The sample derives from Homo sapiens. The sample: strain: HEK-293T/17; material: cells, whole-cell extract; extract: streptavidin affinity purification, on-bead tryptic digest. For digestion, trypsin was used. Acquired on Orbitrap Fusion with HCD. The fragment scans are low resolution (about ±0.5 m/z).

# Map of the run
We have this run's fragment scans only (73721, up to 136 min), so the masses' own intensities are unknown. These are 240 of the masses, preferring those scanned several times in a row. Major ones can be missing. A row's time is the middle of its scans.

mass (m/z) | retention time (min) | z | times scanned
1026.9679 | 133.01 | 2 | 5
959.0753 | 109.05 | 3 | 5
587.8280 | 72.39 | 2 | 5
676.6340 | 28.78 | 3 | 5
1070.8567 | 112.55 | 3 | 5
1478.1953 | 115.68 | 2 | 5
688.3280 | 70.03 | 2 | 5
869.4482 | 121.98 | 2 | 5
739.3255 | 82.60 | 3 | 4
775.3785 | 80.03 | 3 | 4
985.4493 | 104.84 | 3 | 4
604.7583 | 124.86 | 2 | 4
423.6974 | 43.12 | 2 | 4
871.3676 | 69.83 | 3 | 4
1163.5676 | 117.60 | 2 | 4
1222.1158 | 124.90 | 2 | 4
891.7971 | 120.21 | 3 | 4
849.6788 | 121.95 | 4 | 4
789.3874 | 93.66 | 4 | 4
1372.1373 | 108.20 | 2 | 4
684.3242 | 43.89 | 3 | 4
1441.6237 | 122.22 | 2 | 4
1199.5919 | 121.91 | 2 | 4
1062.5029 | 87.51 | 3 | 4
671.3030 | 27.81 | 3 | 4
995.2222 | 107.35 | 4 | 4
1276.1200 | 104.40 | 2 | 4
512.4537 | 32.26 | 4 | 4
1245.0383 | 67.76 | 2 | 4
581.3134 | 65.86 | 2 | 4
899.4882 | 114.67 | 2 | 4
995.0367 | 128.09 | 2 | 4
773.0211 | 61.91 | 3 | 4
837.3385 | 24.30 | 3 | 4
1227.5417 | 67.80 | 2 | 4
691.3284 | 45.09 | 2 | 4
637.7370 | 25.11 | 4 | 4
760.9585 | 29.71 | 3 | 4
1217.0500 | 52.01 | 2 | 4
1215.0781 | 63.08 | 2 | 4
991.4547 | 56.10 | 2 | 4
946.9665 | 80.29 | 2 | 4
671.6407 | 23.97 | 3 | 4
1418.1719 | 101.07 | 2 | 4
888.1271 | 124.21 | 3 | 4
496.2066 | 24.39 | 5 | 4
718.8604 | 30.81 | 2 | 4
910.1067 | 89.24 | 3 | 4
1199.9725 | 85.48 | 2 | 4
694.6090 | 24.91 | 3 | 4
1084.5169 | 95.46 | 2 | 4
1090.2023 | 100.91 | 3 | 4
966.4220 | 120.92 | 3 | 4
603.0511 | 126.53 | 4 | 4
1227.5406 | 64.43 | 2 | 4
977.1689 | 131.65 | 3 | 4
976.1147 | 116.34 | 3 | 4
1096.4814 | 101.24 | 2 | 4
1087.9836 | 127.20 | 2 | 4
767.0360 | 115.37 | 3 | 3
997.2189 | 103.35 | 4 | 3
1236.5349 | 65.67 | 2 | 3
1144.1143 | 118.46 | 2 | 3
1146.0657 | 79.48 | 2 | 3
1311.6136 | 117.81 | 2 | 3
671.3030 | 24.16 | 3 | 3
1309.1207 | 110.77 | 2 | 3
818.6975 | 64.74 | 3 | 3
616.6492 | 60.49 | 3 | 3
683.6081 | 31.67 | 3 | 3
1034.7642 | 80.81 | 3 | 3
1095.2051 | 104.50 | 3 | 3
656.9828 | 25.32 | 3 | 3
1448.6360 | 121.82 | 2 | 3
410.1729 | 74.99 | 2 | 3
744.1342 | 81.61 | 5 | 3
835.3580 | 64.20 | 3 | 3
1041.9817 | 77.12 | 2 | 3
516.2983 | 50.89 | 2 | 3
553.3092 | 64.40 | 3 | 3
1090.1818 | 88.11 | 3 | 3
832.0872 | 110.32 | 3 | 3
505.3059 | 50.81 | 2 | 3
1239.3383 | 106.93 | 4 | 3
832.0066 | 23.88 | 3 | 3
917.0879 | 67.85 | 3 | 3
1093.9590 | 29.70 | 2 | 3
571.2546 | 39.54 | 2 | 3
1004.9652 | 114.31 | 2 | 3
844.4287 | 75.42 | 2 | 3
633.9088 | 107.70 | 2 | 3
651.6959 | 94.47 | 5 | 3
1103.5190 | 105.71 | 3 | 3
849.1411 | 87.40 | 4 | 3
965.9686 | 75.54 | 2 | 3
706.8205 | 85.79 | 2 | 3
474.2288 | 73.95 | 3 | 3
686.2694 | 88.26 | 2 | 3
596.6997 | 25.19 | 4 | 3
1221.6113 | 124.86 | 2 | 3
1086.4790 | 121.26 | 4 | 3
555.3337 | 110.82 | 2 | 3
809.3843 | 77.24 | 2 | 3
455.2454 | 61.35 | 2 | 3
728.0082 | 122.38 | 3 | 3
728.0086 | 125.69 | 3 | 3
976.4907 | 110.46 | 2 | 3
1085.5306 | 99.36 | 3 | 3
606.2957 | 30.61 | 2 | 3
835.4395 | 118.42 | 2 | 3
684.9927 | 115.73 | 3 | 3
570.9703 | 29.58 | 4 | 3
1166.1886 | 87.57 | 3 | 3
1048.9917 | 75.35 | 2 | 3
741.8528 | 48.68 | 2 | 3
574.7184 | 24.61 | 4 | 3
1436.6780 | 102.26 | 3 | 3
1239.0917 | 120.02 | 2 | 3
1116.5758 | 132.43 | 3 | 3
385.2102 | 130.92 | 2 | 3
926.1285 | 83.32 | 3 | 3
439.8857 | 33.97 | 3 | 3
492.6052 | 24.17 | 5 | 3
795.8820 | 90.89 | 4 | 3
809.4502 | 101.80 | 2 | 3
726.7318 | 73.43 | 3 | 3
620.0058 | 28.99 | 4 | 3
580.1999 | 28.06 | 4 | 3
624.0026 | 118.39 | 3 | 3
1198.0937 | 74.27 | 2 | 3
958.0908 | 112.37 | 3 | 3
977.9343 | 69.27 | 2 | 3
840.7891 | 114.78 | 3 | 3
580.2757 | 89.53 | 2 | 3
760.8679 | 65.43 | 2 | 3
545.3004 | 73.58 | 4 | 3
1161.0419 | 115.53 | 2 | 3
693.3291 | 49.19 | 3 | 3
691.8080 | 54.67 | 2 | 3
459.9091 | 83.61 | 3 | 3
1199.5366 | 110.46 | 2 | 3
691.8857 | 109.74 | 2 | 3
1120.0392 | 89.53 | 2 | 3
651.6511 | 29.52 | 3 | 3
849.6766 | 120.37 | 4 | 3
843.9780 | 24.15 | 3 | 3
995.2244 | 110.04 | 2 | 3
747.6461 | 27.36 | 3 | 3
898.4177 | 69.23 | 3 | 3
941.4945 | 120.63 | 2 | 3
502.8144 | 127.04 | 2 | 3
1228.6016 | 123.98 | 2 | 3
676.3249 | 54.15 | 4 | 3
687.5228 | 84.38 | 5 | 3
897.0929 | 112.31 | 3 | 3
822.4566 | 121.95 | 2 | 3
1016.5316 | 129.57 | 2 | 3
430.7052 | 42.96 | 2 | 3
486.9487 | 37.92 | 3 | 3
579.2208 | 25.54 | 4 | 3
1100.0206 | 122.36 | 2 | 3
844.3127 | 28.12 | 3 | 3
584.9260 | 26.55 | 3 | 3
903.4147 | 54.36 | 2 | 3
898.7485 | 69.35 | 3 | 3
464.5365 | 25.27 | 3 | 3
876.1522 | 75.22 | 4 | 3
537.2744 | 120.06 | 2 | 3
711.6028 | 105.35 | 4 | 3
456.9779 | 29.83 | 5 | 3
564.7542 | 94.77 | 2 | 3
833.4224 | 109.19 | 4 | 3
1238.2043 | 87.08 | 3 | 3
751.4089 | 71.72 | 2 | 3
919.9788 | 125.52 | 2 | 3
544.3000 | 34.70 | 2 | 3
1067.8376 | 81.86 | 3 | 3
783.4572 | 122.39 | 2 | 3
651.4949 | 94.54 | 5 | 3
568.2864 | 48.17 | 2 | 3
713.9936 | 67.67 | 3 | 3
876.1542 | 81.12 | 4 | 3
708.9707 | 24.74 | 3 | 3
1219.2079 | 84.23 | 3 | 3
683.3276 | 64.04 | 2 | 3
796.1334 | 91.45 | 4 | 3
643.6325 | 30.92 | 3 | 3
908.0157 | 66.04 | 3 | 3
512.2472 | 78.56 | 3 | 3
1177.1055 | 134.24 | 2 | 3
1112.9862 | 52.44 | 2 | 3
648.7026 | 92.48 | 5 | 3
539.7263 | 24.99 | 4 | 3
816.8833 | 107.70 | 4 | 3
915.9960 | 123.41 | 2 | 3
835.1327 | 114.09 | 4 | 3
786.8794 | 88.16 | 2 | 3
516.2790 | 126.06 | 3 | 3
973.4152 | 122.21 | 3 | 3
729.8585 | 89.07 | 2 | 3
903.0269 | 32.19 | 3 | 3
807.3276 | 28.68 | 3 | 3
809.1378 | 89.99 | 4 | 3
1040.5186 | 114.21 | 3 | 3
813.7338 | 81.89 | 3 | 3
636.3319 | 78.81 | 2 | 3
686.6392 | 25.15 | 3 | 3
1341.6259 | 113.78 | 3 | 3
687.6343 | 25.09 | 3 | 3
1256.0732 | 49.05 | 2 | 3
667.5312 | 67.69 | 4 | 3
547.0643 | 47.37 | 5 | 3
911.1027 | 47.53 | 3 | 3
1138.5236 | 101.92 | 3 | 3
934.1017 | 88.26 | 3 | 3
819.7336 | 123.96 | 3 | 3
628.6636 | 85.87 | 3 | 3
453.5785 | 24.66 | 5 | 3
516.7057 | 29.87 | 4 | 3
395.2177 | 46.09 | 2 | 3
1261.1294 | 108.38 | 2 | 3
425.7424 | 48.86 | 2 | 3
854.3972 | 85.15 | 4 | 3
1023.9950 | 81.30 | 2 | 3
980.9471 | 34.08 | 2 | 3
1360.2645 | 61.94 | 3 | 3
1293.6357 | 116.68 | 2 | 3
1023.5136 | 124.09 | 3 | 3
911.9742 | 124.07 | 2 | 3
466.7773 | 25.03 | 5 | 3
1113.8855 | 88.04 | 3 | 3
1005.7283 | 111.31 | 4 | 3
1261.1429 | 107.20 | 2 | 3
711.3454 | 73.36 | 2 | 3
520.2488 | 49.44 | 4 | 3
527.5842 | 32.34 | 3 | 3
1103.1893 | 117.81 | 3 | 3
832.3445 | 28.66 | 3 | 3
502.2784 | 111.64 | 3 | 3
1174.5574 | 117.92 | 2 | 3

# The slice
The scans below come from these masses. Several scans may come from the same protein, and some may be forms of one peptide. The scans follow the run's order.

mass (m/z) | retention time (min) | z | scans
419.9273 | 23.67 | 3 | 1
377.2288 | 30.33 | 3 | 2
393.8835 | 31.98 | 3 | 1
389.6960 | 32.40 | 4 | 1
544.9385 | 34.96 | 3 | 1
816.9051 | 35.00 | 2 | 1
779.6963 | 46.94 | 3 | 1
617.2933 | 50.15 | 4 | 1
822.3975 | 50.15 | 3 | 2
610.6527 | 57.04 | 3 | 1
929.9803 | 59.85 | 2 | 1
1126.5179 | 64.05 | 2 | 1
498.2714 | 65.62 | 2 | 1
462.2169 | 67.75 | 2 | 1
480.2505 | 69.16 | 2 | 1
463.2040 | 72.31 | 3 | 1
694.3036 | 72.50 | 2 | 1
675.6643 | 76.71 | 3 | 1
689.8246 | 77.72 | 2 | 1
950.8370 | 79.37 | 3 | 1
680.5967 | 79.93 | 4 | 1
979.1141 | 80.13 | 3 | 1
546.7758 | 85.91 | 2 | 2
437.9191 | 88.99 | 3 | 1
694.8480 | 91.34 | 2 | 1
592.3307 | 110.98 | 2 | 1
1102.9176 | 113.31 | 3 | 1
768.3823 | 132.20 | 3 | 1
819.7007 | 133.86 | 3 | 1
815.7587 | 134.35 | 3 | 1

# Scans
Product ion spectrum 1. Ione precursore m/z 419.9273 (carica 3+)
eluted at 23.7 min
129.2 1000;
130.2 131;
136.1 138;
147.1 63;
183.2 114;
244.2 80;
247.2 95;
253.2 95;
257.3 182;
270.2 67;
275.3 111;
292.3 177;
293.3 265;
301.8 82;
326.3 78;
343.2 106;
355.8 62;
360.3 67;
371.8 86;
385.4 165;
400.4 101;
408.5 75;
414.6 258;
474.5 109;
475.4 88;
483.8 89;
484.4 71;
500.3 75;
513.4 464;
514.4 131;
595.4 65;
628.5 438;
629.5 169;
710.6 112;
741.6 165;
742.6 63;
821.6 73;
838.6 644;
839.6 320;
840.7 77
Leading candidate: KYKPLDLRPK
Confidence: high
Source protein: Large ribosomal subunit protein uL29 (RPL35, P42766)
Interpreted peaks: y1-H2O+ = 129.2 | y7+ = 838.6 | y4+ = 513.4 | y5+ = 628.5 | y7+ 13C = 839.6 | y4++ = 257.3 | b2+ = 292.3 | y5+ 13C = 629.5 | y6+ = 741.6 | immonium Y = 136.1 | y4+ 13C = 514.4 | b2-NH3+ = 275.3 | y3+ = 400.4 | y8++ = 483.8 | y2+ = 244.2 | b4-NH3+ = 500.3 | y7-NH3+ = 821.6 | y6+ 13C = 742.6

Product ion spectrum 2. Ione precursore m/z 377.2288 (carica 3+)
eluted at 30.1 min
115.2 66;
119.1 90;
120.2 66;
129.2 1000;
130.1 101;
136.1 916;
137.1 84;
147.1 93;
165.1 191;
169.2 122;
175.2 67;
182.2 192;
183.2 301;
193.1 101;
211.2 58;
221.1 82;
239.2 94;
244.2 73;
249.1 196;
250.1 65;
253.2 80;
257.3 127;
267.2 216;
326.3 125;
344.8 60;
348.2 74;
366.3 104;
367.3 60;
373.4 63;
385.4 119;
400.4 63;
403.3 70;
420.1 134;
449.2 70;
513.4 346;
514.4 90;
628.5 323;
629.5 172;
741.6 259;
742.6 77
Against scan 1, the neutral mass is about 128.10 Da lighter. The peaks in common include that scan's y2+, y3+, y4+, y4++, y5+ and y6+. Moved by the same mass, divided by the ion's charge: scan 1's y8++ to 420.1 (y7++ here).
Leading candidate: YKPLDLRPK
Confidence: fairly high
Interpreted peaks: y1-H2O+ = 129.2 | immonium Y = 136.1 | y4+ = 513.4 | y5+ = 628.5 | y6+ = 741.6 | y5+ 13C = 629.5 | y7++ = 420.1 | y4++ = 257.3 | y1+ = 147.1 | y4+ 13C = 514.4 | y6+ 13C = 742.6 | y2+ = 244.2 | y3+ = 400.4

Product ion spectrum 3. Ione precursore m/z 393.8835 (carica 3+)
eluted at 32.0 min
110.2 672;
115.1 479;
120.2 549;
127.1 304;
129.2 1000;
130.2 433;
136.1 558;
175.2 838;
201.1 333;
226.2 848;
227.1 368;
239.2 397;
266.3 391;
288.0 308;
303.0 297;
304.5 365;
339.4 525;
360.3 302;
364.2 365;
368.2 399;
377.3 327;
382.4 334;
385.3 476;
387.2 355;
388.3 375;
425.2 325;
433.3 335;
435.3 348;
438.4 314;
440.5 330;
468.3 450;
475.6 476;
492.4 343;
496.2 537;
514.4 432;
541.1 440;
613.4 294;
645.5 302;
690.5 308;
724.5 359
Leading candidate: VPQIEVETHK
Confidence: high
Source protein: Cytoplasmic dynein 1 heavy chain 1 (DYNC1H1, Q14204)
Interpreted peaks: immonium H = 110.2 | y3+ = 385.3 | y9++ = 541.1 | y4+ = 514.4 | y8++ = 492.4 | b4+ = 438.4 | y5+ = 613.4

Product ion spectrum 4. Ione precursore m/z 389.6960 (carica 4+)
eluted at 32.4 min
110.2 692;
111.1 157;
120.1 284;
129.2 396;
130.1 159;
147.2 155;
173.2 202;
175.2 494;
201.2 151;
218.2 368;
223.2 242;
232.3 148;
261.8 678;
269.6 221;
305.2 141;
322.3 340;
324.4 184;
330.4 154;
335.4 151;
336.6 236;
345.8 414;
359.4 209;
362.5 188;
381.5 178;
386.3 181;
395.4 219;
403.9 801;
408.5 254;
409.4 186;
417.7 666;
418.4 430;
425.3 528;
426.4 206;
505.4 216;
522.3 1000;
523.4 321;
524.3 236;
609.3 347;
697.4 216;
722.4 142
Leading candidate: HKNMSVHLSPCFR
Confidence: fairly high
Source protein: Small ribosomal subunit protein uS17 (RPS11, P62280)
Interpreted peaks: y4+ = 522.3 | immonium H = 110.2 | y4++ = 261.8 | b7++ = 417.7 | y3+ = 425.3 | y1+ = 175.2 | b9+++ = 345.8 | y5+ = 609.3 | y2+ = 322.3 | immonium F = 120.1 | b6+ = 697.4 | y3+ 13C = 426.4 | y6+ = 722.4 | y2-NH3+ or y5++ = 305.2

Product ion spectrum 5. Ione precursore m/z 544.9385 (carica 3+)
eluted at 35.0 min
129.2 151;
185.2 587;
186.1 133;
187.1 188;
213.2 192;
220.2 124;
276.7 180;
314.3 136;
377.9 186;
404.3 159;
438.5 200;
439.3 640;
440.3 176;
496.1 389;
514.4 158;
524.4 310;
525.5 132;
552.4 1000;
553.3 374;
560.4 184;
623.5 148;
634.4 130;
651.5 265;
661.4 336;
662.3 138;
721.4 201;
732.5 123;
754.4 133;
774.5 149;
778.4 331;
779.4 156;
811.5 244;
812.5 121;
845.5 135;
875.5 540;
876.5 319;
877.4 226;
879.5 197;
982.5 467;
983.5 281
Leading candidate: RGPQLVCTGSDDGTVK
Confidence: fairly high
Source protein: U5 small nuclear ribonucleoprotein 40 kDa protein (SNRNP40, Q96DI7)
Interpreted peaks: b5+ = 552.4 | b4+ = 439.3 | y10+ = 982.5 | b5+ 13C = 553.3 | y8+ = 778.4 | a5+ = 524.4 | y10+ 13C = 983.5 | b6+ = 651.5 | y7+ = 721.4 | y9+ = 879.5 | b7++ = 377.9 | b5++ = 276.7 | y4+ = 404.3 | y8+ 13C = 779.4 | a1+ or y1-H2O+ = 129.2 | a6+ = 623.5 | b7+ = 754.4 | y6+ = 634.4 | b4++ = 220.2

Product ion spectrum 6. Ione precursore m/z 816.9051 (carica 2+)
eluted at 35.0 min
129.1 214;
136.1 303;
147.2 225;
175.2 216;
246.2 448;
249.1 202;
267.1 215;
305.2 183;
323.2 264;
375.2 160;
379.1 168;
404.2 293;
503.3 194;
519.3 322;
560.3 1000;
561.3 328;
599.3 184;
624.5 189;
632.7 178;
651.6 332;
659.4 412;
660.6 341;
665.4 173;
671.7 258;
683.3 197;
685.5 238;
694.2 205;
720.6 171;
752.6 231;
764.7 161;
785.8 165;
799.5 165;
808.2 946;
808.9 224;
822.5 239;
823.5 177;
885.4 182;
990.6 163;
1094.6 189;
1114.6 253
Leading candidate: RGPQLVCTGSDDGTVK
Confidence: fairly high
Source protein: U5 small nuclear ribonucleoprotein 40 kDa protein (SNRNP40, Q96DI7)
Interpreted peaks: precursor-H2O++ = 808.2 | y2+ = 246.2 | b6+ = 651.6 | y5+ = 519.3 | y4+ = 404.2 | b11+ = 1114.6 | y1+ = 147.2 | a1+ or y1-H2O+ = 129.1

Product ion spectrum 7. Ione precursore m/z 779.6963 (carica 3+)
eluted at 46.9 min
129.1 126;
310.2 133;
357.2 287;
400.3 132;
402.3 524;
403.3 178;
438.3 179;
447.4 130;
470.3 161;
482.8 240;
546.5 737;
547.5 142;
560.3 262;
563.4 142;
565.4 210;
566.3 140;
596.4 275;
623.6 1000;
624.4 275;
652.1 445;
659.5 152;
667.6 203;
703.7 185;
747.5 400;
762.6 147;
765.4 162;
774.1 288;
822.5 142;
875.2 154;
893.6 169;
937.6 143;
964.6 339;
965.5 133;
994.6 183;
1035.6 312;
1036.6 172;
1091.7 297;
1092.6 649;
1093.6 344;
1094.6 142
Leading candidate: SAHGPLGDSAAAGPGPGGDAEYPTGK
Confidence: high
Source protein: Serine/threonine-protein kinase BRSK2 (BRSK2, Q8IWQ3)
Interpreted peaks: y13++ = 623.6 | y11++ or b13++ = 546.5 | b13+ = 1092.6 | y4+ = 402.3 | y14++ = 652.1 | b13+ 13C = 1093.6 | b11+ = 964.6 | b12+ = 1035.6 | y11+ = 1091.7 | precursor-H2O+++ = 774.1 | b11++ = 482.8 | y5+ = 565.4 | y10+ = 994.6 | y4+ 13C = 403.3 | b12+ 13C = 1036.6 | b10+ = 893.6 | y7+ = 765.4 | y9+ = 937.6 | b6+ = 563.4 | b9+ or b20++ = 822.5 | b11+ 13C = 965.5 | b10++ = 447.4 | y1-H2O+ = 129.1

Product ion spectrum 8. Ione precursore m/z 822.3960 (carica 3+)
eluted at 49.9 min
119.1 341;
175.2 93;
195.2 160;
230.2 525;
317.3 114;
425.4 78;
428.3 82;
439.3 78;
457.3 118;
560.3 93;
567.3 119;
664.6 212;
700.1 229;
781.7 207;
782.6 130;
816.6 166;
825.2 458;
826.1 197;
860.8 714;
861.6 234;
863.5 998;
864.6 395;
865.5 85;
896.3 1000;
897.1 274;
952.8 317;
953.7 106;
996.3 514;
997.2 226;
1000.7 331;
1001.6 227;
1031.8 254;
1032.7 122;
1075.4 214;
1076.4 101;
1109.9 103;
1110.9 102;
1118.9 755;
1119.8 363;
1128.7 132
Leading candidate: TQSSASLAASYAAQQHPQAAASYR
Confidence: high
Source protein: RNA-binding protein 14 (RBM14, Q96PK6)
Interpreted peaks: y17++ = 896.3 | y8+ = 863.5 | y22++ = 1118.9 | y16++ = 860.8 | b2+ = 230.2 | y19++ = 996.3 | y15++ = 825.2 | y8+ 13C = 864.6 | y9+ = 1000.7 | y18++ = 952.8 | y20++ = 1031.8 | y13++ = 700.1 | y9+ 13C = 1001.6 | y21++ = 1075.4 | y12++ or y19+++ = 664.6 | y14++ = 781.7 | y10+ = 1128.7 | y5+ = 567.3 | b5-H2O+ = 457.3 | b3+ = 317.3 | y1+ = 175.2 | y3+ = 425.4

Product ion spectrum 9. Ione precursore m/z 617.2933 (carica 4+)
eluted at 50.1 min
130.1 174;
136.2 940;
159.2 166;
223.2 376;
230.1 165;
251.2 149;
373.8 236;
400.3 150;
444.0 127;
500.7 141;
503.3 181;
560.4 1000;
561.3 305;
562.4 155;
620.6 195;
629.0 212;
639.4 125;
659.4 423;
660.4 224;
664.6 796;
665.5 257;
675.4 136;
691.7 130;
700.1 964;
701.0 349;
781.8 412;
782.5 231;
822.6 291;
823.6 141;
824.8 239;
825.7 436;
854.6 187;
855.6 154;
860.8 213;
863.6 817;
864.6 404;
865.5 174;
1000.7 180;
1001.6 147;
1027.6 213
Leading candidate: TQSSASLAASYAAQ[+0.9840]QHPQAAASYR
Confidence: very low
Lower-ranked matches: TQSSASLAASYAAQQ[+0.9840]HPQAAASYR [very low]; TQSSASLAASYAAQQHPQ[+0.9840]AAASYR [very low]
The fragments leave the site open.
Source protein: RNA-binding protein 14 (RBM14, Q96PK6), if the peptide is right
Interpreted peaks (first sequence): y13++ = 700.1 | immonium Y = 136.2 | y8+ = 863.6 | y12++ or y19+++ = 664.6 | y15++ = 825.7 | y14++ = 781.8 | y8+ 13C = 864.6 | b8++ = 373.8 | y16++ = 860.8 | y9+ = 1000.7 | b2+ = 230.1 | y9+ 13C = 1001.6 | y9++ = 500.7 | b7+ = 675.4

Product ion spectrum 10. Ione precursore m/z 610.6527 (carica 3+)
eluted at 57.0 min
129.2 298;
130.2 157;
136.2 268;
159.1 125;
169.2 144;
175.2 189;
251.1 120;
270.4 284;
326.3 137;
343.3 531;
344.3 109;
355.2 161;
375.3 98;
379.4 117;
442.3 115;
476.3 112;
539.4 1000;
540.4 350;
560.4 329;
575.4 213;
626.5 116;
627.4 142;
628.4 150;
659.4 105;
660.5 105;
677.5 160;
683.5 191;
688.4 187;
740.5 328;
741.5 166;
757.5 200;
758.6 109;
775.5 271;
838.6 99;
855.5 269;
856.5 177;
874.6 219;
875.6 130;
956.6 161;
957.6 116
Leading candidate: KSMEVLSVTDGGSPVPAR
Confidence: high
Source protein: Serine/threonine-protein kinase BRSK2 (BRSK2, Q8IWQ3)
Interpreted peaks: y5+ = 539.4 | y3+ = 343.3 | y5+ 13C = 540.4 | y8+ = 740.5 | y5++ = 270.4 | b7+ = 775.5 | y9+ = 855.5 | b8+ = 874.6 | b5+ = 575.4 | b7-H2O+ = 757.5 | y7+ = 683.5 | y1+ = 175.2 | b6+ = 688.4 | y9+ 13C = 856.5 | y8+ 13C = 741.5 | y10+ = 956.6 | y13++ = 628.4 | y3-NH3+ = 326.3 | b8+ 13C = 875.6 | y6+ = 626.5 | y10+ 13C = 957.6 | y4+ = 442.3 | b4+ = 476.3 | b7-H2O+ 13C = 758.6

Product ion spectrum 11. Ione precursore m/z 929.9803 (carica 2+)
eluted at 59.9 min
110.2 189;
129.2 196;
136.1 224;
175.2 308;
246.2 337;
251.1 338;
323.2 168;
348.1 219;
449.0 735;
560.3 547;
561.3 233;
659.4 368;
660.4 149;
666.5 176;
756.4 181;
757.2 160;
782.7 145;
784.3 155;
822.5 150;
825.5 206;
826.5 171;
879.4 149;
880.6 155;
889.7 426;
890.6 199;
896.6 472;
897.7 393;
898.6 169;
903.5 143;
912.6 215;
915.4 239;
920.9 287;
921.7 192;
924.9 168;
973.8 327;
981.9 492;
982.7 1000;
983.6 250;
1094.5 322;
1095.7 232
Leading candidate: SMEVLSVTDGGSPVPARR as its M+1 isotope
Confidence: fairly high
Source protein: Serine/threonine-protein kinase BRSK2 (BRSK2, Q8IWQ3)
Interpreted peaks: y9++ = 449.0 | b5+ = 560.3 | y9+ = 896.6 | y1+ = 175.2 | b5+ 13C = 561.3 | b3+ = 348.1 | y8-NH3+ = 822.5 | y7+ = 782.7

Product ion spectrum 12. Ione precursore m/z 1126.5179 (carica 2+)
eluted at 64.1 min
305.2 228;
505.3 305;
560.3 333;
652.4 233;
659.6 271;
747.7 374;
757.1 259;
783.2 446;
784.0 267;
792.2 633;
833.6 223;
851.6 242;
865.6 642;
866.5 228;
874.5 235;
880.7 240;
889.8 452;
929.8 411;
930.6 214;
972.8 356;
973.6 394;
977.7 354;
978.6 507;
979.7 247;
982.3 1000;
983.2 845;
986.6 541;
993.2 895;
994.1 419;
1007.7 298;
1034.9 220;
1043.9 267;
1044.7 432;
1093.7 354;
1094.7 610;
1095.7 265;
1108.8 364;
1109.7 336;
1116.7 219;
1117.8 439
Leading candidate: KLNQEHDIDTSETAFQNNF as its M+1 isotope
Confidence: medium
Lower-ranked matches: KLN[+0.9840]QEHDIDTSETAFQNNF [very low]
A deamidated peptide is hard to tell from a heavier isotope of the unmodified one.
Source protein: Intraflagellar transport protein 52 homolog (IFT52, Q9Y366), if the peptide is right
Interpreted peaks (first sequence): b7+ = 865.6 | b14++ = 792.2 | b17++ = 986.6 | b8+ = 978.6 | b16++ = 929.8 | b9+ = 1093.7 | b18++ = 1043.9 | b8+ 13C = 979.7 | y5-NH3+ = 652.4 | b7+ 13C = 866.5

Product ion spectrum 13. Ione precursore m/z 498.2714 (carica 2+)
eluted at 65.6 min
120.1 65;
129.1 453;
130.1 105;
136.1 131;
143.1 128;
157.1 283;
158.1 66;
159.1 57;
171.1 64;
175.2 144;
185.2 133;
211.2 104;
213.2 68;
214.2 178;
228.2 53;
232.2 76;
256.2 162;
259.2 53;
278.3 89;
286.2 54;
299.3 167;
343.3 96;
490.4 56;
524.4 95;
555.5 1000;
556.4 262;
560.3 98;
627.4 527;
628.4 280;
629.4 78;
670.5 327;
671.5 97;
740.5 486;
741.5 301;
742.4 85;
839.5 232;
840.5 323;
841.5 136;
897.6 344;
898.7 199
Leading candidate: GVVLCTFTR
Confidence: fairly high
Source protein: Small ribosomal subunit protein uS12m (MRPS12, O15235)
Interpreted peaks: y5+ = 627.4 | y6+ = 740.5 | a2+ = 129.1 | y6+ 13C = 741.5 | b2+ = 157.1 | y5+ 13C = 628.4 | y7+ = 839.5 | b3+ = 256.2 | y1+ = 175.2 | y4+ = 524.4 | immonium F = 120.1 | y2-NH3+ = 259.2 | a3+ = 228.2

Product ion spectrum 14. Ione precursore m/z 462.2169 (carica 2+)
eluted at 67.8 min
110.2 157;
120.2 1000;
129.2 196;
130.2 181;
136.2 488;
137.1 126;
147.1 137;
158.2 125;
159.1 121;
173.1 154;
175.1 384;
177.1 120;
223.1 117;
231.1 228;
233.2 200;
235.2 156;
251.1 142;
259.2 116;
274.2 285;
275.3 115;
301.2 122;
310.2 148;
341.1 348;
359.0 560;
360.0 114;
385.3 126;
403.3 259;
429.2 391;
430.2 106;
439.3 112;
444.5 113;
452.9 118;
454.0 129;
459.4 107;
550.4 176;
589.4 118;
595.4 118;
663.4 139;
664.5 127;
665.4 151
Leading candidate: ETKATDCR
Confidence: low
Lower-ranked matches: TGDEEMLK as its M+1 isotope [very low]
Different peptides fit this precursor.
Source protein: WASH complex subunit 2A (WASHC2A, Q641Q2) (or a close relative), if the peptide is right
Interpreted peaks (first sequence): b3+ = 359.0 | y1+ = 175.1 | b3-H2O+ = 341.1 | b2+ = 231.1 | y1-NH3+ = 158.2 | b3+ 13C = 360.0

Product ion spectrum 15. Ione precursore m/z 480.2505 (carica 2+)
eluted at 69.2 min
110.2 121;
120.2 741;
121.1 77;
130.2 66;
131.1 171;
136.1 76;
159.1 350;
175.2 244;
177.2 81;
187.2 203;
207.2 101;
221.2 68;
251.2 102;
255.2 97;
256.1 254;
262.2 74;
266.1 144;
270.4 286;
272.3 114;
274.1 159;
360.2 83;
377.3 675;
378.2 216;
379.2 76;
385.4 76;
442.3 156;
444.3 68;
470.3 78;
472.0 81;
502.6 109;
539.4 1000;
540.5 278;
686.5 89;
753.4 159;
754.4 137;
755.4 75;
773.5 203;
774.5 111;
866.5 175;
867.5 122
Leading candidate: WSVVESPR
Confidence: high
Source protein: Teneurin-2 (TENM2, Q9NT68)
Interpreted peaks: b2-H2O+ = 256.1 | y1+ = 175.2 | y7+ = 773.5 | b2+ = 274.1 | y2+ = 272.3 | y7+ 13C = 774.5 | y2-NH3+ = 255.2 | y6+ = 686.5 | y4-H2O+ = 470.3 | a4+ = 444.3

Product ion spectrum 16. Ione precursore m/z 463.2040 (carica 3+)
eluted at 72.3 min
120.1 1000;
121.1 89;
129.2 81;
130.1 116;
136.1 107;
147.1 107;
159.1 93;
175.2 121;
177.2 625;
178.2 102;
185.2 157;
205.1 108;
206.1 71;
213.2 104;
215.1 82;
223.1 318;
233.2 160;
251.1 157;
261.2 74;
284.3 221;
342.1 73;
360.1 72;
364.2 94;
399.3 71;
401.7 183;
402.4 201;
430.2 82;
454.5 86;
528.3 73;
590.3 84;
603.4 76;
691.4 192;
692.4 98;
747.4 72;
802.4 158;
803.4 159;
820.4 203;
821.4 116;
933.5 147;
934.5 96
Leading candidate: GFCFLEYEDHK
Confidence: fairly high
Source protein: Heterogeneous nuclear ribonucleoprotein Q (SYNCRIP, O60506) (or a close relative)
Interpreted peaks: immonium F = 120.1 | a2+ = 177.2 | y2+ = 284.3 | y6+ = 820.4 | y5+ = 691.4 | y6-NH3+ = 803.4 | y6-H2O+ = 802.4 | y7+ = 933.5 | y6+ 13C = 821.4 | y1-NH3+ = 130.1 | b2+ = 205.1 | immonium Y = 136.1 | y1+ = 147.1 | y5+ 13C = 692.4 | y7+ 13C = 934.5 | y1-H2O+ = 129.2 | y4+ = 528.3 | y3+ = 399.3

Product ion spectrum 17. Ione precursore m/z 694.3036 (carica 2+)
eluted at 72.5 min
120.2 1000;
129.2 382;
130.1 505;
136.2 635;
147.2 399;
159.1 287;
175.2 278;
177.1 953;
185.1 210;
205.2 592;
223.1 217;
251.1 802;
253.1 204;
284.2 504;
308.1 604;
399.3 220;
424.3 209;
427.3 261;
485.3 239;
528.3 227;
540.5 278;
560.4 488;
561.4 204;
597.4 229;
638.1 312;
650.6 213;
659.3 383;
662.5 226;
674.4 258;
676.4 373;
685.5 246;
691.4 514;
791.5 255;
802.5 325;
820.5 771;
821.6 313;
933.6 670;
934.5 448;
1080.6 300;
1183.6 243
The same neutral mass as scan 16, at another charge and at about the same time. Shared peaks include scan 16's b2+, y1+, y2+, y3+, y4+, y5+, y6+ and y7+.
Leading candidate: GFCFLEYEDHK
Confidence: fairly high
Source protein: Heterogeneous nuclear ribonucleoprotein Q (SYNCRIP, O60506) (or a close relative)
Interpreted peaks: immonium F = 120.2 | a2+ = 177.1 | y6+ = 820.5 | y7+ = 933.6 | immonium Y = 136.2 | b3+ = 308.1 | b2+ = 205.2 | y5+ = 691.4 | y1-NH3+ = 130.1 | y2+ = 284.2 | y7+ 13C = 934.5 | y1+ = 147.2 | y1-H2O+ = 129.2 | y6+ 13C = 821.6 | y8+ = 1080.6 | a4+ = 427.3 | y5-NH3+ = 674.4 | precursor-H2O++ = 685.5 | y9+ = 1183.6 | y4+ = 528.3 | y3+ = 399.3

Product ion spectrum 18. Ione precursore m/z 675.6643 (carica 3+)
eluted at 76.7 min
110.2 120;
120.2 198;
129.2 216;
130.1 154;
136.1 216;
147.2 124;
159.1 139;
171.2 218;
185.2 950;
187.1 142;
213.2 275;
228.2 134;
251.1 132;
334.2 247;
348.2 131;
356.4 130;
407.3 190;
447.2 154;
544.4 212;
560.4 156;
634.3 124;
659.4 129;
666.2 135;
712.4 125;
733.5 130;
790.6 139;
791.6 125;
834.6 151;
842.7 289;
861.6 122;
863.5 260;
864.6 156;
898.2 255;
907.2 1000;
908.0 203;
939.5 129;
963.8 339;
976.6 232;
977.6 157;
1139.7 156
Leading candidate: VIECDVVKDYAFVHMEK
Confidence: fairly high
Source protein: RNA-binding protein 14 (RBM14, Q96PK6)
Interpreted peaks: y15++ = 907.2 | a2+ = 185.2 | y16++ = 963.8 | y14++ = 842.7 | b2+ = 213.2 | y15-H2O++ = 898.2 | y1-H2O+ = 129.2 | immonium Y = 136.1 | y4+ = 544.4 | immonium F = 120.2 | y3+ = 407.3 | y9+ = 1139.7 | b5+ = 560.4 | y6+ = 790.6 | y12++ = 733.5 | b6+ = 659.4 | y1+ = 147.2 | y7+ = 861.6 | immonium H = 110.2

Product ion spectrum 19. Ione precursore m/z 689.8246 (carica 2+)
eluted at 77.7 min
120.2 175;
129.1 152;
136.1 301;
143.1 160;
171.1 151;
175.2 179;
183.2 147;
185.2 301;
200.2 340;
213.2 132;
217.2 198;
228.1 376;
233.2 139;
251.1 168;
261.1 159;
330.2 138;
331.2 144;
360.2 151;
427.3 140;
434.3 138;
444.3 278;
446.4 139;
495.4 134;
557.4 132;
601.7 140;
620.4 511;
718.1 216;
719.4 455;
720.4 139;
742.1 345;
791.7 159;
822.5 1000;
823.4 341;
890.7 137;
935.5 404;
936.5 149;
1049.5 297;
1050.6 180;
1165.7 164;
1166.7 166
Leading candidate: LCLNICVGESGDR
Confidence: fairly high
Source protein: Large ribosomal subunit protein uL5 (RPL11, P62913)
Interpreted peaks: y8+ = 822.5 | y6+ = 620.4 | y7+ = 719.4 | y9+ = 935.5 | y8+ 13C = 823.4 | y10+ = 1049.5 | b4+ = 444.3 | b2+ = 217.2 | y10+ 13C = 1050.6 | y1+ = 175.2 | y7++ = 360.2 | y9+ 13C = 936.5 | b4-NH3+ = 427.3 | y7+ 13C = 720.4 | b3+ = 330.2 | y4+ = 434.3 | b5+ = 557.4

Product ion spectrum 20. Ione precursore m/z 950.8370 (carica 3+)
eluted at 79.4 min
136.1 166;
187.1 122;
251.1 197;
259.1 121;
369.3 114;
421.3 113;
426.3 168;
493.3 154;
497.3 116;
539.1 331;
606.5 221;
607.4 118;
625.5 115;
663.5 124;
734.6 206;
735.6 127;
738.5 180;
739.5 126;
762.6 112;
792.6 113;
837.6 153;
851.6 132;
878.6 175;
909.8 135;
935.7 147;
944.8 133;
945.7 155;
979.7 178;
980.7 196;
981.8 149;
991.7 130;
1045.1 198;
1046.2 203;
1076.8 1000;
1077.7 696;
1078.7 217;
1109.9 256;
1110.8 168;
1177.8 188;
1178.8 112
Leading candidate: HELLLGAGSGPGAGQQQATPGALLQAGPPR as its M+1 isotope
Confidence: medium
Lower-ranked matches: HELLLGAGSGPGAGQQ[+0.9840]QATPGALLQAGPPR [very low]
Source protein: U5 small nuclear ribonucleoprotein 40 kDa protein (SNRNP40, Q96DI7), if the peptide is right
Interpreted peaks (first sequence): y11+ = 1076.8 | y11+ 13C = 1077.7 | y11++ = 539.1 | b5+ = 606.5 | b7+ = 734.6 | y12+ = 1177.8 | y7+ = 738.5 | y10+ = 979.7 | b9+ or b19-H2O++ = 878.6 | y4+ = 426.3 | b4+ = 493.3 | b10+ = 935.7 | y19++ = 909.8 | precursor-H2O+++ = 944.8 | y8+ = 851.6 | b7+ 13C = 735.6 | b6+ = 663.5 | y5+ = 497.3 | y6+ = 625.5 | y3+ = 369.3 | b17-H2O++ = 792.6 | y12+ 13C = 1178.8

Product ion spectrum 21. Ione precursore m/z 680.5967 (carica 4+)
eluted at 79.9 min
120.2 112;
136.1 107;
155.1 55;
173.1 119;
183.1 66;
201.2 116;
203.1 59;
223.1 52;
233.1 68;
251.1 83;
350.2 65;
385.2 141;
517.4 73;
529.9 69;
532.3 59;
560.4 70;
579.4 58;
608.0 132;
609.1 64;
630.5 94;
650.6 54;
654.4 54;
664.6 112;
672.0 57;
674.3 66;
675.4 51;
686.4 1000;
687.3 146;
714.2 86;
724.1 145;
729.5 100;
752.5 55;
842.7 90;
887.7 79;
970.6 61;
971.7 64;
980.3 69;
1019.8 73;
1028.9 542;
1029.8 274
Leading candidate: EAVCFIPGEGHTLQEHQIVLVEGGR as its M+1 isotope
Confidence: medium
Source protein: Small ribosomal subunit protein uS12m (MRPS12, O15235), if the peptide is right
Interpreted peaks: y19+++ = 686.4 | y19++ = 1028.9 | y20+++ = 724.1 | b4-H2O+ = 385.2 | b2+ = 201.2 | immonium F = 120.2 | y7+ = 729.5 | y6+ = 630.5 | y8+ = 842.7 | y5+ = 517.4 | y19-H2O++ = 1019.8 | y18++ = 980.3 | b2-H2O+ = 183.1 | y9+ = 970.6 | b5-H2O+ = 532.3

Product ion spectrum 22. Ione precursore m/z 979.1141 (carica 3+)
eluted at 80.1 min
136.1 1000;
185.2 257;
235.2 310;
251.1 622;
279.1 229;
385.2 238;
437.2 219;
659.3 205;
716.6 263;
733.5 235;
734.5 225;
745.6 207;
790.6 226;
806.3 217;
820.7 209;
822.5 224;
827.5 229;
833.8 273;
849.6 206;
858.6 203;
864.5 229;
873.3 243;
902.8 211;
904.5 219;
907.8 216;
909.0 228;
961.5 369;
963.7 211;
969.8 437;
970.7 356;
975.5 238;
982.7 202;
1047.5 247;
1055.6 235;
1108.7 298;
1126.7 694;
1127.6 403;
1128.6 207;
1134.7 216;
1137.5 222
Leading candidate: unassigned

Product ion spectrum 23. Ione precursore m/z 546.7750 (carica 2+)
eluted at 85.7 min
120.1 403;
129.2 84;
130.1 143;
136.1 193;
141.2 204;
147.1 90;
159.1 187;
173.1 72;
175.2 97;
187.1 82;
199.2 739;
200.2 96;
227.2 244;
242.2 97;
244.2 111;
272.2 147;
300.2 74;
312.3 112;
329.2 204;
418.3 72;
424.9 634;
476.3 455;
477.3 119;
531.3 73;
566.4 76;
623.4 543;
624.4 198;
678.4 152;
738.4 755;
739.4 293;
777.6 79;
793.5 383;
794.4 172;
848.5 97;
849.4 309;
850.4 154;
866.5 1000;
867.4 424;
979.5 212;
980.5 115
Leading candidate: LWDFIENR
Confidence: fairly high
Source protein: E3 ubiquitin-protein ligase makorin-2 (MKRN2, Q9H000)
Interpreted peaks: immonium F = 120.1 | y6+ = 793.5 | y7+ = 979.5 | immonium W = 159.1 | y6+ 13C = 794.4 | y5+ = 678.4 | a2+ or y2-NH3+ = 272.2 | y7+ 13C = 980.5 | y1+ = 175.2 | b2+ = 300.2 | y4+ = 531.3 | y3+ = 418.3

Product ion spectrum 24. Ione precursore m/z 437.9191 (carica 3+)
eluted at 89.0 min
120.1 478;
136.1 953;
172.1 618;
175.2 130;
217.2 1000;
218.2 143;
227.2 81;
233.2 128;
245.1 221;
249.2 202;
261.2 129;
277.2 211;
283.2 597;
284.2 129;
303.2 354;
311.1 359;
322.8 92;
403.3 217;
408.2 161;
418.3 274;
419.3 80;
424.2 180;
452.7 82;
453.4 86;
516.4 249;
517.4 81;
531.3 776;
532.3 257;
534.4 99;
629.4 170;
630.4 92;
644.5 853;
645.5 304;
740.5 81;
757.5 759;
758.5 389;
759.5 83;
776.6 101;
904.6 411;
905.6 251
Leading candidate: MIYFLLLDRK
Confidence: high
Source protein: Serine/threonine-protein kinase BRSK2 (BRSK2, Q8IWQ3)
Interpreted peaks: a2+ = 217.2 | immonium Y = 136.1 | y5+ = 644.5 | y4+ = 531.3 | y6+ = 757.5 | immonium F = 120.1 | y7+ = 904.6 | y6+ 13C = 758.5 | y2+ = 303.2 | y5+ 13C = 645.5 | y3+ = 418.3 | y4+ 13C = 532.3 | y7+ 13C = 905.6 | b2+ = 245.1 | b3+ = 408.2 | y8++ = 534.4 | y5++ = 322.8 | y7++ = 452.7 | b2-H2O+ = 227.2 | y6-NH3+ = 740.5 | y3+ 13C = 419.3

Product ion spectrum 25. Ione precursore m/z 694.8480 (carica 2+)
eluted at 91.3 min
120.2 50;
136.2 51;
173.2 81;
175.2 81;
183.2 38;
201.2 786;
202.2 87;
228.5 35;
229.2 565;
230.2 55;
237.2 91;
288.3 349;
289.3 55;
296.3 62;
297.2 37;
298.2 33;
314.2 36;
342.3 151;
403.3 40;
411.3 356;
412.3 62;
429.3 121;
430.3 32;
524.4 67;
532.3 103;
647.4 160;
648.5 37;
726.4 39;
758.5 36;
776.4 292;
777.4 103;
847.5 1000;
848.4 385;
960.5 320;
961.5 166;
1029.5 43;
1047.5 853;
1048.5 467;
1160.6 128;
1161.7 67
Leading candidate: DIISIAEDEDLR
Confidence: high
Source protein: X-ray repair cross-complementing protein 6 (XRCC6, P12956)
Interpreted peaks: y7+ = 847.5 | y9+ = 1047.5 | a2+ = 201.2 | b2+ = 229.2 | y9+ 13C = 1048.5 | y7+ 13C = 848.4 | b4-H2O+ = 411.3 | y2+ = 288.3 | y8+ = 960.5 | y6+ = 776.4 | y8+ 13C = 961.5 | y5+ = 647.4 | b3+ = 342.3 | y10+ = 1160.6 | b4+ = 429.3 | y4+ = 532.3 | y6+ 13C = 777.4 | y1+ = 175.2 | b5-H2O+ = 524.4 | y10+ 13C = 1161.7 | y9-H2O+ = 1029.5 | y3+ = 403.3 | y5+ 13C = 648.5 | y6-H2O+ = 758.5 | a3+ = 314.2 | b4+ 13C = 430.3

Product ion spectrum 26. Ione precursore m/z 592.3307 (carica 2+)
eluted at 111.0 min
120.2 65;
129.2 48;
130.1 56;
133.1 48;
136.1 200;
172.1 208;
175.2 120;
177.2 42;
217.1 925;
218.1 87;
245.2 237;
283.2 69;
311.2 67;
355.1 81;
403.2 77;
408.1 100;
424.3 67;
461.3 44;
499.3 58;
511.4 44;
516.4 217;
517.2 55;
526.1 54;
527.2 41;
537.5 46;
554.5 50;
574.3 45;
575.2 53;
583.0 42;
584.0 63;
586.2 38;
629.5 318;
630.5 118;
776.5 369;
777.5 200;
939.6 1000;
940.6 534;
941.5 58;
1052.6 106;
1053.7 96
Against scan 24, the neutral mass is about 128.09 Da lighter. The peaks in common include that scan's b2+ and b3+. Shifted by that mass: scan 24's y2+ to 175.2 (y1+ here), y4+ to 403.2 (y3+ here), y5+ to 516.4 (y4+ here), y6+ to 629.5 (y5+ here), y7+ to 776.5 (y6+ here).
Leading candidate: MIYFLLLDR
Confidence: high
Source protein: Serine/threonine-protein kinase BRSK2 (BRSK2, Q8IWQ3)
Interpreted peaks: y7+ = 939.6 | a2+ = 217.1 | y7+ 13C = 940.6 | y6+ = 776.5 | y5+ = 629.5 | b2+ = 245.2 | y4+ = 516.4 | y6+ 13C = 777.5 | immonium Y = 136.1 | y1+ = 175.2 | y5+ 13C = 630.5 | y8+ = 1052.6 | b3+ = 408.1 | y3+ = 403.2 | immonium F = 120.2 | y4-NH3+ = 499.3 | y4+ 13C = 517.2 | y7-H2O++ = 461.3

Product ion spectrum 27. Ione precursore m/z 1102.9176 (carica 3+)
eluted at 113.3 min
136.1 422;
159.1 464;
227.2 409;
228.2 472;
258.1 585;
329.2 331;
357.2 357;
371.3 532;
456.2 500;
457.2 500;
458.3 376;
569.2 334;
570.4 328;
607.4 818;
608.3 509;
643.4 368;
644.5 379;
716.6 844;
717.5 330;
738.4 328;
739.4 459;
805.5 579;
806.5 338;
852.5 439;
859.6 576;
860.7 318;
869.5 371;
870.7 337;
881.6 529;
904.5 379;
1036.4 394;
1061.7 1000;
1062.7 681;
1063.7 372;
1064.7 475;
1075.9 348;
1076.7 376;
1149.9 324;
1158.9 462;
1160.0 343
Leading candidate: no reliable match

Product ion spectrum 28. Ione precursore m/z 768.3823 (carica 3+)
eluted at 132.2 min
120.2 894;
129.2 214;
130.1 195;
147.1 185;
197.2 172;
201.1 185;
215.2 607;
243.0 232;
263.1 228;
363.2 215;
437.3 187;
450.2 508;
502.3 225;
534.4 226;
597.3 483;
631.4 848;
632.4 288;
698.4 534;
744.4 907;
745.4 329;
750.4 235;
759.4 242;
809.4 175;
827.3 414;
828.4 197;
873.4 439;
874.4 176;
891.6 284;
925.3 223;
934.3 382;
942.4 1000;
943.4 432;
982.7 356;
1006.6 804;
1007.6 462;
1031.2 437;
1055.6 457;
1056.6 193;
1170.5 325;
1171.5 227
Leading candidate: ELPPPPLELFDLDETFSSEK
Confidence: high
Source protein: Intraflagellar transport protein 52 homolog (IFT52, Q9Y366)
Interpreted peaks: y8+ = 942.4 | b7+ = 744.4 | immonium F = 120.2 | b6+ = 631.4 | a2+ = 215.2 | y6+ = 698.4 | y4+ = 450.2 | y5+ = 597.3 | y9+ = 1055.6 | b8+ = 873.4 | y18++ = 1031.2 | y8+ 13C = 943.4 | y7+ = 827.3 | y16++ = 934.3 | y17++ = 982.7 | b7+ 13C = 745.4 | y10+ = 1170.5 | b6+ 13C = 632.4 | b2+ = 243.0 | y10+ 13C = 1171.5 | b5+ = 534.4 | y3+ = 363.2 | y1-H2O+ = 129.2 | y7+ 13C = 828.4 | y9+ 13C = 1056.6 | b4+ = 437.3 | y1+ = 147.1 | b8+ 13C = 874.4 | y7-H2O+ = 809.4

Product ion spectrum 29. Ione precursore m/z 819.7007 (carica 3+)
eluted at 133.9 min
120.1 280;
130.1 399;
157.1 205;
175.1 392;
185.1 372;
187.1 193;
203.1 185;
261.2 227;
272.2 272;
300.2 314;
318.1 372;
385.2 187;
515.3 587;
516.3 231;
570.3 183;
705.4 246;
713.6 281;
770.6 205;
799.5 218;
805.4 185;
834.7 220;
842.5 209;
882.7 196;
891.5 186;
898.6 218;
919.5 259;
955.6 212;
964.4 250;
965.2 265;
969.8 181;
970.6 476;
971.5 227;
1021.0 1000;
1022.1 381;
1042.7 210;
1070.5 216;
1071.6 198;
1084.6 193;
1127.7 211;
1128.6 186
Leading candidate: unassigned

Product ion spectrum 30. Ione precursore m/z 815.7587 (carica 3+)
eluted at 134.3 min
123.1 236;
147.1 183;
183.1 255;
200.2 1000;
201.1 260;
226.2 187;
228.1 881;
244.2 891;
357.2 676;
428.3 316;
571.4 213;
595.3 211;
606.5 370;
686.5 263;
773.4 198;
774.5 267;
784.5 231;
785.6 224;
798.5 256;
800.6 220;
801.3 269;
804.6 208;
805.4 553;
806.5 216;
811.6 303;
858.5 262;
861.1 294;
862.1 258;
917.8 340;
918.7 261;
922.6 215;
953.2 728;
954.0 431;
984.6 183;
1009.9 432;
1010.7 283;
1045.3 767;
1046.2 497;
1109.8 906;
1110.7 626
Leading candidate: NLEALALDLMEPEQAVDLTLPK and a sodium ion in place of a proton (+21.982 Da), position not fixed by the fragments
Confidence: fairly high
Source protein: X-ray repair cross-complementing protein 6 (XRCC6, P12956)
Interpreted peaks: a2+ = 200.2 | y20++ = 1109.8 | y2+ = 244.2 | b2+ = 228.1 | y19++ or b19++ = 1045.3 | y17++ = 953.2 | y3+ or b3+ = 357.2 | y18++ = 1009.9 | y16++ = 917.8 | b4+ = 428.3 | y15++ = 861.1 | y6+ = 686.5 | y5+ = 571.4 | b6-NH3+ = 595.3 | y2-H2O+ = 226.2 | y1+ = 147.1 | y9+ = 984.6

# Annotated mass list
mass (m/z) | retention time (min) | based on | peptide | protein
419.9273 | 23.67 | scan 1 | KYKPLDLRPK | RPL35
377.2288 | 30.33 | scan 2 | YKPLDLRPK | -
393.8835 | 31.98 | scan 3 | VPQIEVETHK | DYNC1H1
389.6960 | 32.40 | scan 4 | HKNMSVHLSPCFR | RPS11
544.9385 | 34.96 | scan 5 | RGPQLVCTGSDDGTVK | SNRNP40
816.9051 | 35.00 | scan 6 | RGPQLVCTGSDDGTVK | SNRNP40
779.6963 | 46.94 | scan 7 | SAHGPLGDSAAAGPGPGGDAEYPTGK | BRSK2
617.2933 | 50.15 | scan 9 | TQSSASLAASYAAQ[+0.9840]QHPQAAASYR (only a guess) | RBM14, if the peptide is right
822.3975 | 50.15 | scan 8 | TQSSASLAASYAAQQHPQAAASYR | RBM14
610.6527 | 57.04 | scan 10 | KSMEVLSVTDGGSPVPAR | BRSK2
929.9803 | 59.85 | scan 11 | SMEVLSVTDGGSPVPARR as its M+1 isotope | BRSK2
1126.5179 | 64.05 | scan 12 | KLNQEHDIDTSETAFQNNF as its M+1 isotope (uncertain) | IFT52, if the peptide is right
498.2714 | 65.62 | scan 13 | GVVLCTFTR | MRPS12
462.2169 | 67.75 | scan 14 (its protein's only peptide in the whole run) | ETKATDCR (uncertain) | WASHC2A (or a close relative), if the peptide is right (rests on one peptide)
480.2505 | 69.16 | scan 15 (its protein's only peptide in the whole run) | WSVVESPR | TENM2 (rests on one peptide)
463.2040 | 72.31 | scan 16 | GFCFLEYEDHK | SYNCRIP (or a close relative)
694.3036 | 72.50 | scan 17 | GFCFLEYEDHK | SYNCRIP (or a close relative)
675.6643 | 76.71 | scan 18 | VIECDVVKDYAFVHMEK | RBM14
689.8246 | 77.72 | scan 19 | LCLNICVGESGDR | RPL11
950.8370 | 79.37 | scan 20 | HELLLGAGSGPGAGQQQATPGALLQAGPPR as its M+1 isotope (uncertain) | SNRNP40, if the peptide is right
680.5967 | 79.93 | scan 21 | EAVCFIPGEGHTLQEHQIVLVEGGR as its M+1 isotope (uncertain) | MRPS12, if the peptide is right
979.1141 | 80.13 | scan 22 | no label | -
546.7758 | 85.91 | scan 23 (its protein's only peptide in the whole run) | LWDFIENR | MKRN2 (rests on one peptide)
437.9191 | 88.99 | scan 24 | MIYFLLLDRK | BRSK2
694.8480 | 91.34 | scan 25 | DIISIAEDEDLR | XRCC6
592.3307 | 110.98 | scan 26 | MIYFLLLDR | BRSK2
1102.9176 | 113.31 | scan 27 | no label | -
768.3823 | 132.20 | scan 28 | ELPPPPLELFDLDETFSSEK | IFT52
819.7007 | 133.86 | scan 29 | no label | -
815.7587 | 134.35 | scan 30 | NLEALALDLMEPEQAVDLTLPK + a sodium ion in place of a proton (+21.982 Da) (site open) | XRCC6

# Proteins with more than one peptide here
- Scans 7, 10, 11, 24 and 26: 5 peptides of Serine/threonine-protein kinase BRSK2 (BRSK2, Q8IWQ3). These scans cover residues 332-341, 381-399 and 696-721 of its 736 residues.
- Scans 8 and 18: 2 peptides of RNA-binding protein 14 (RBM14, Q96PK6). These scans cover residues 105-121 and 518-541 of its 669 residues. Scan 9 may belong here too.
- Scans 25 and 30: 2 peptides of X-ray repair cross-complementing protein 6 (XRCC6, P12956). These scans cover residues 219-230 and 489-510 of its 609 residues.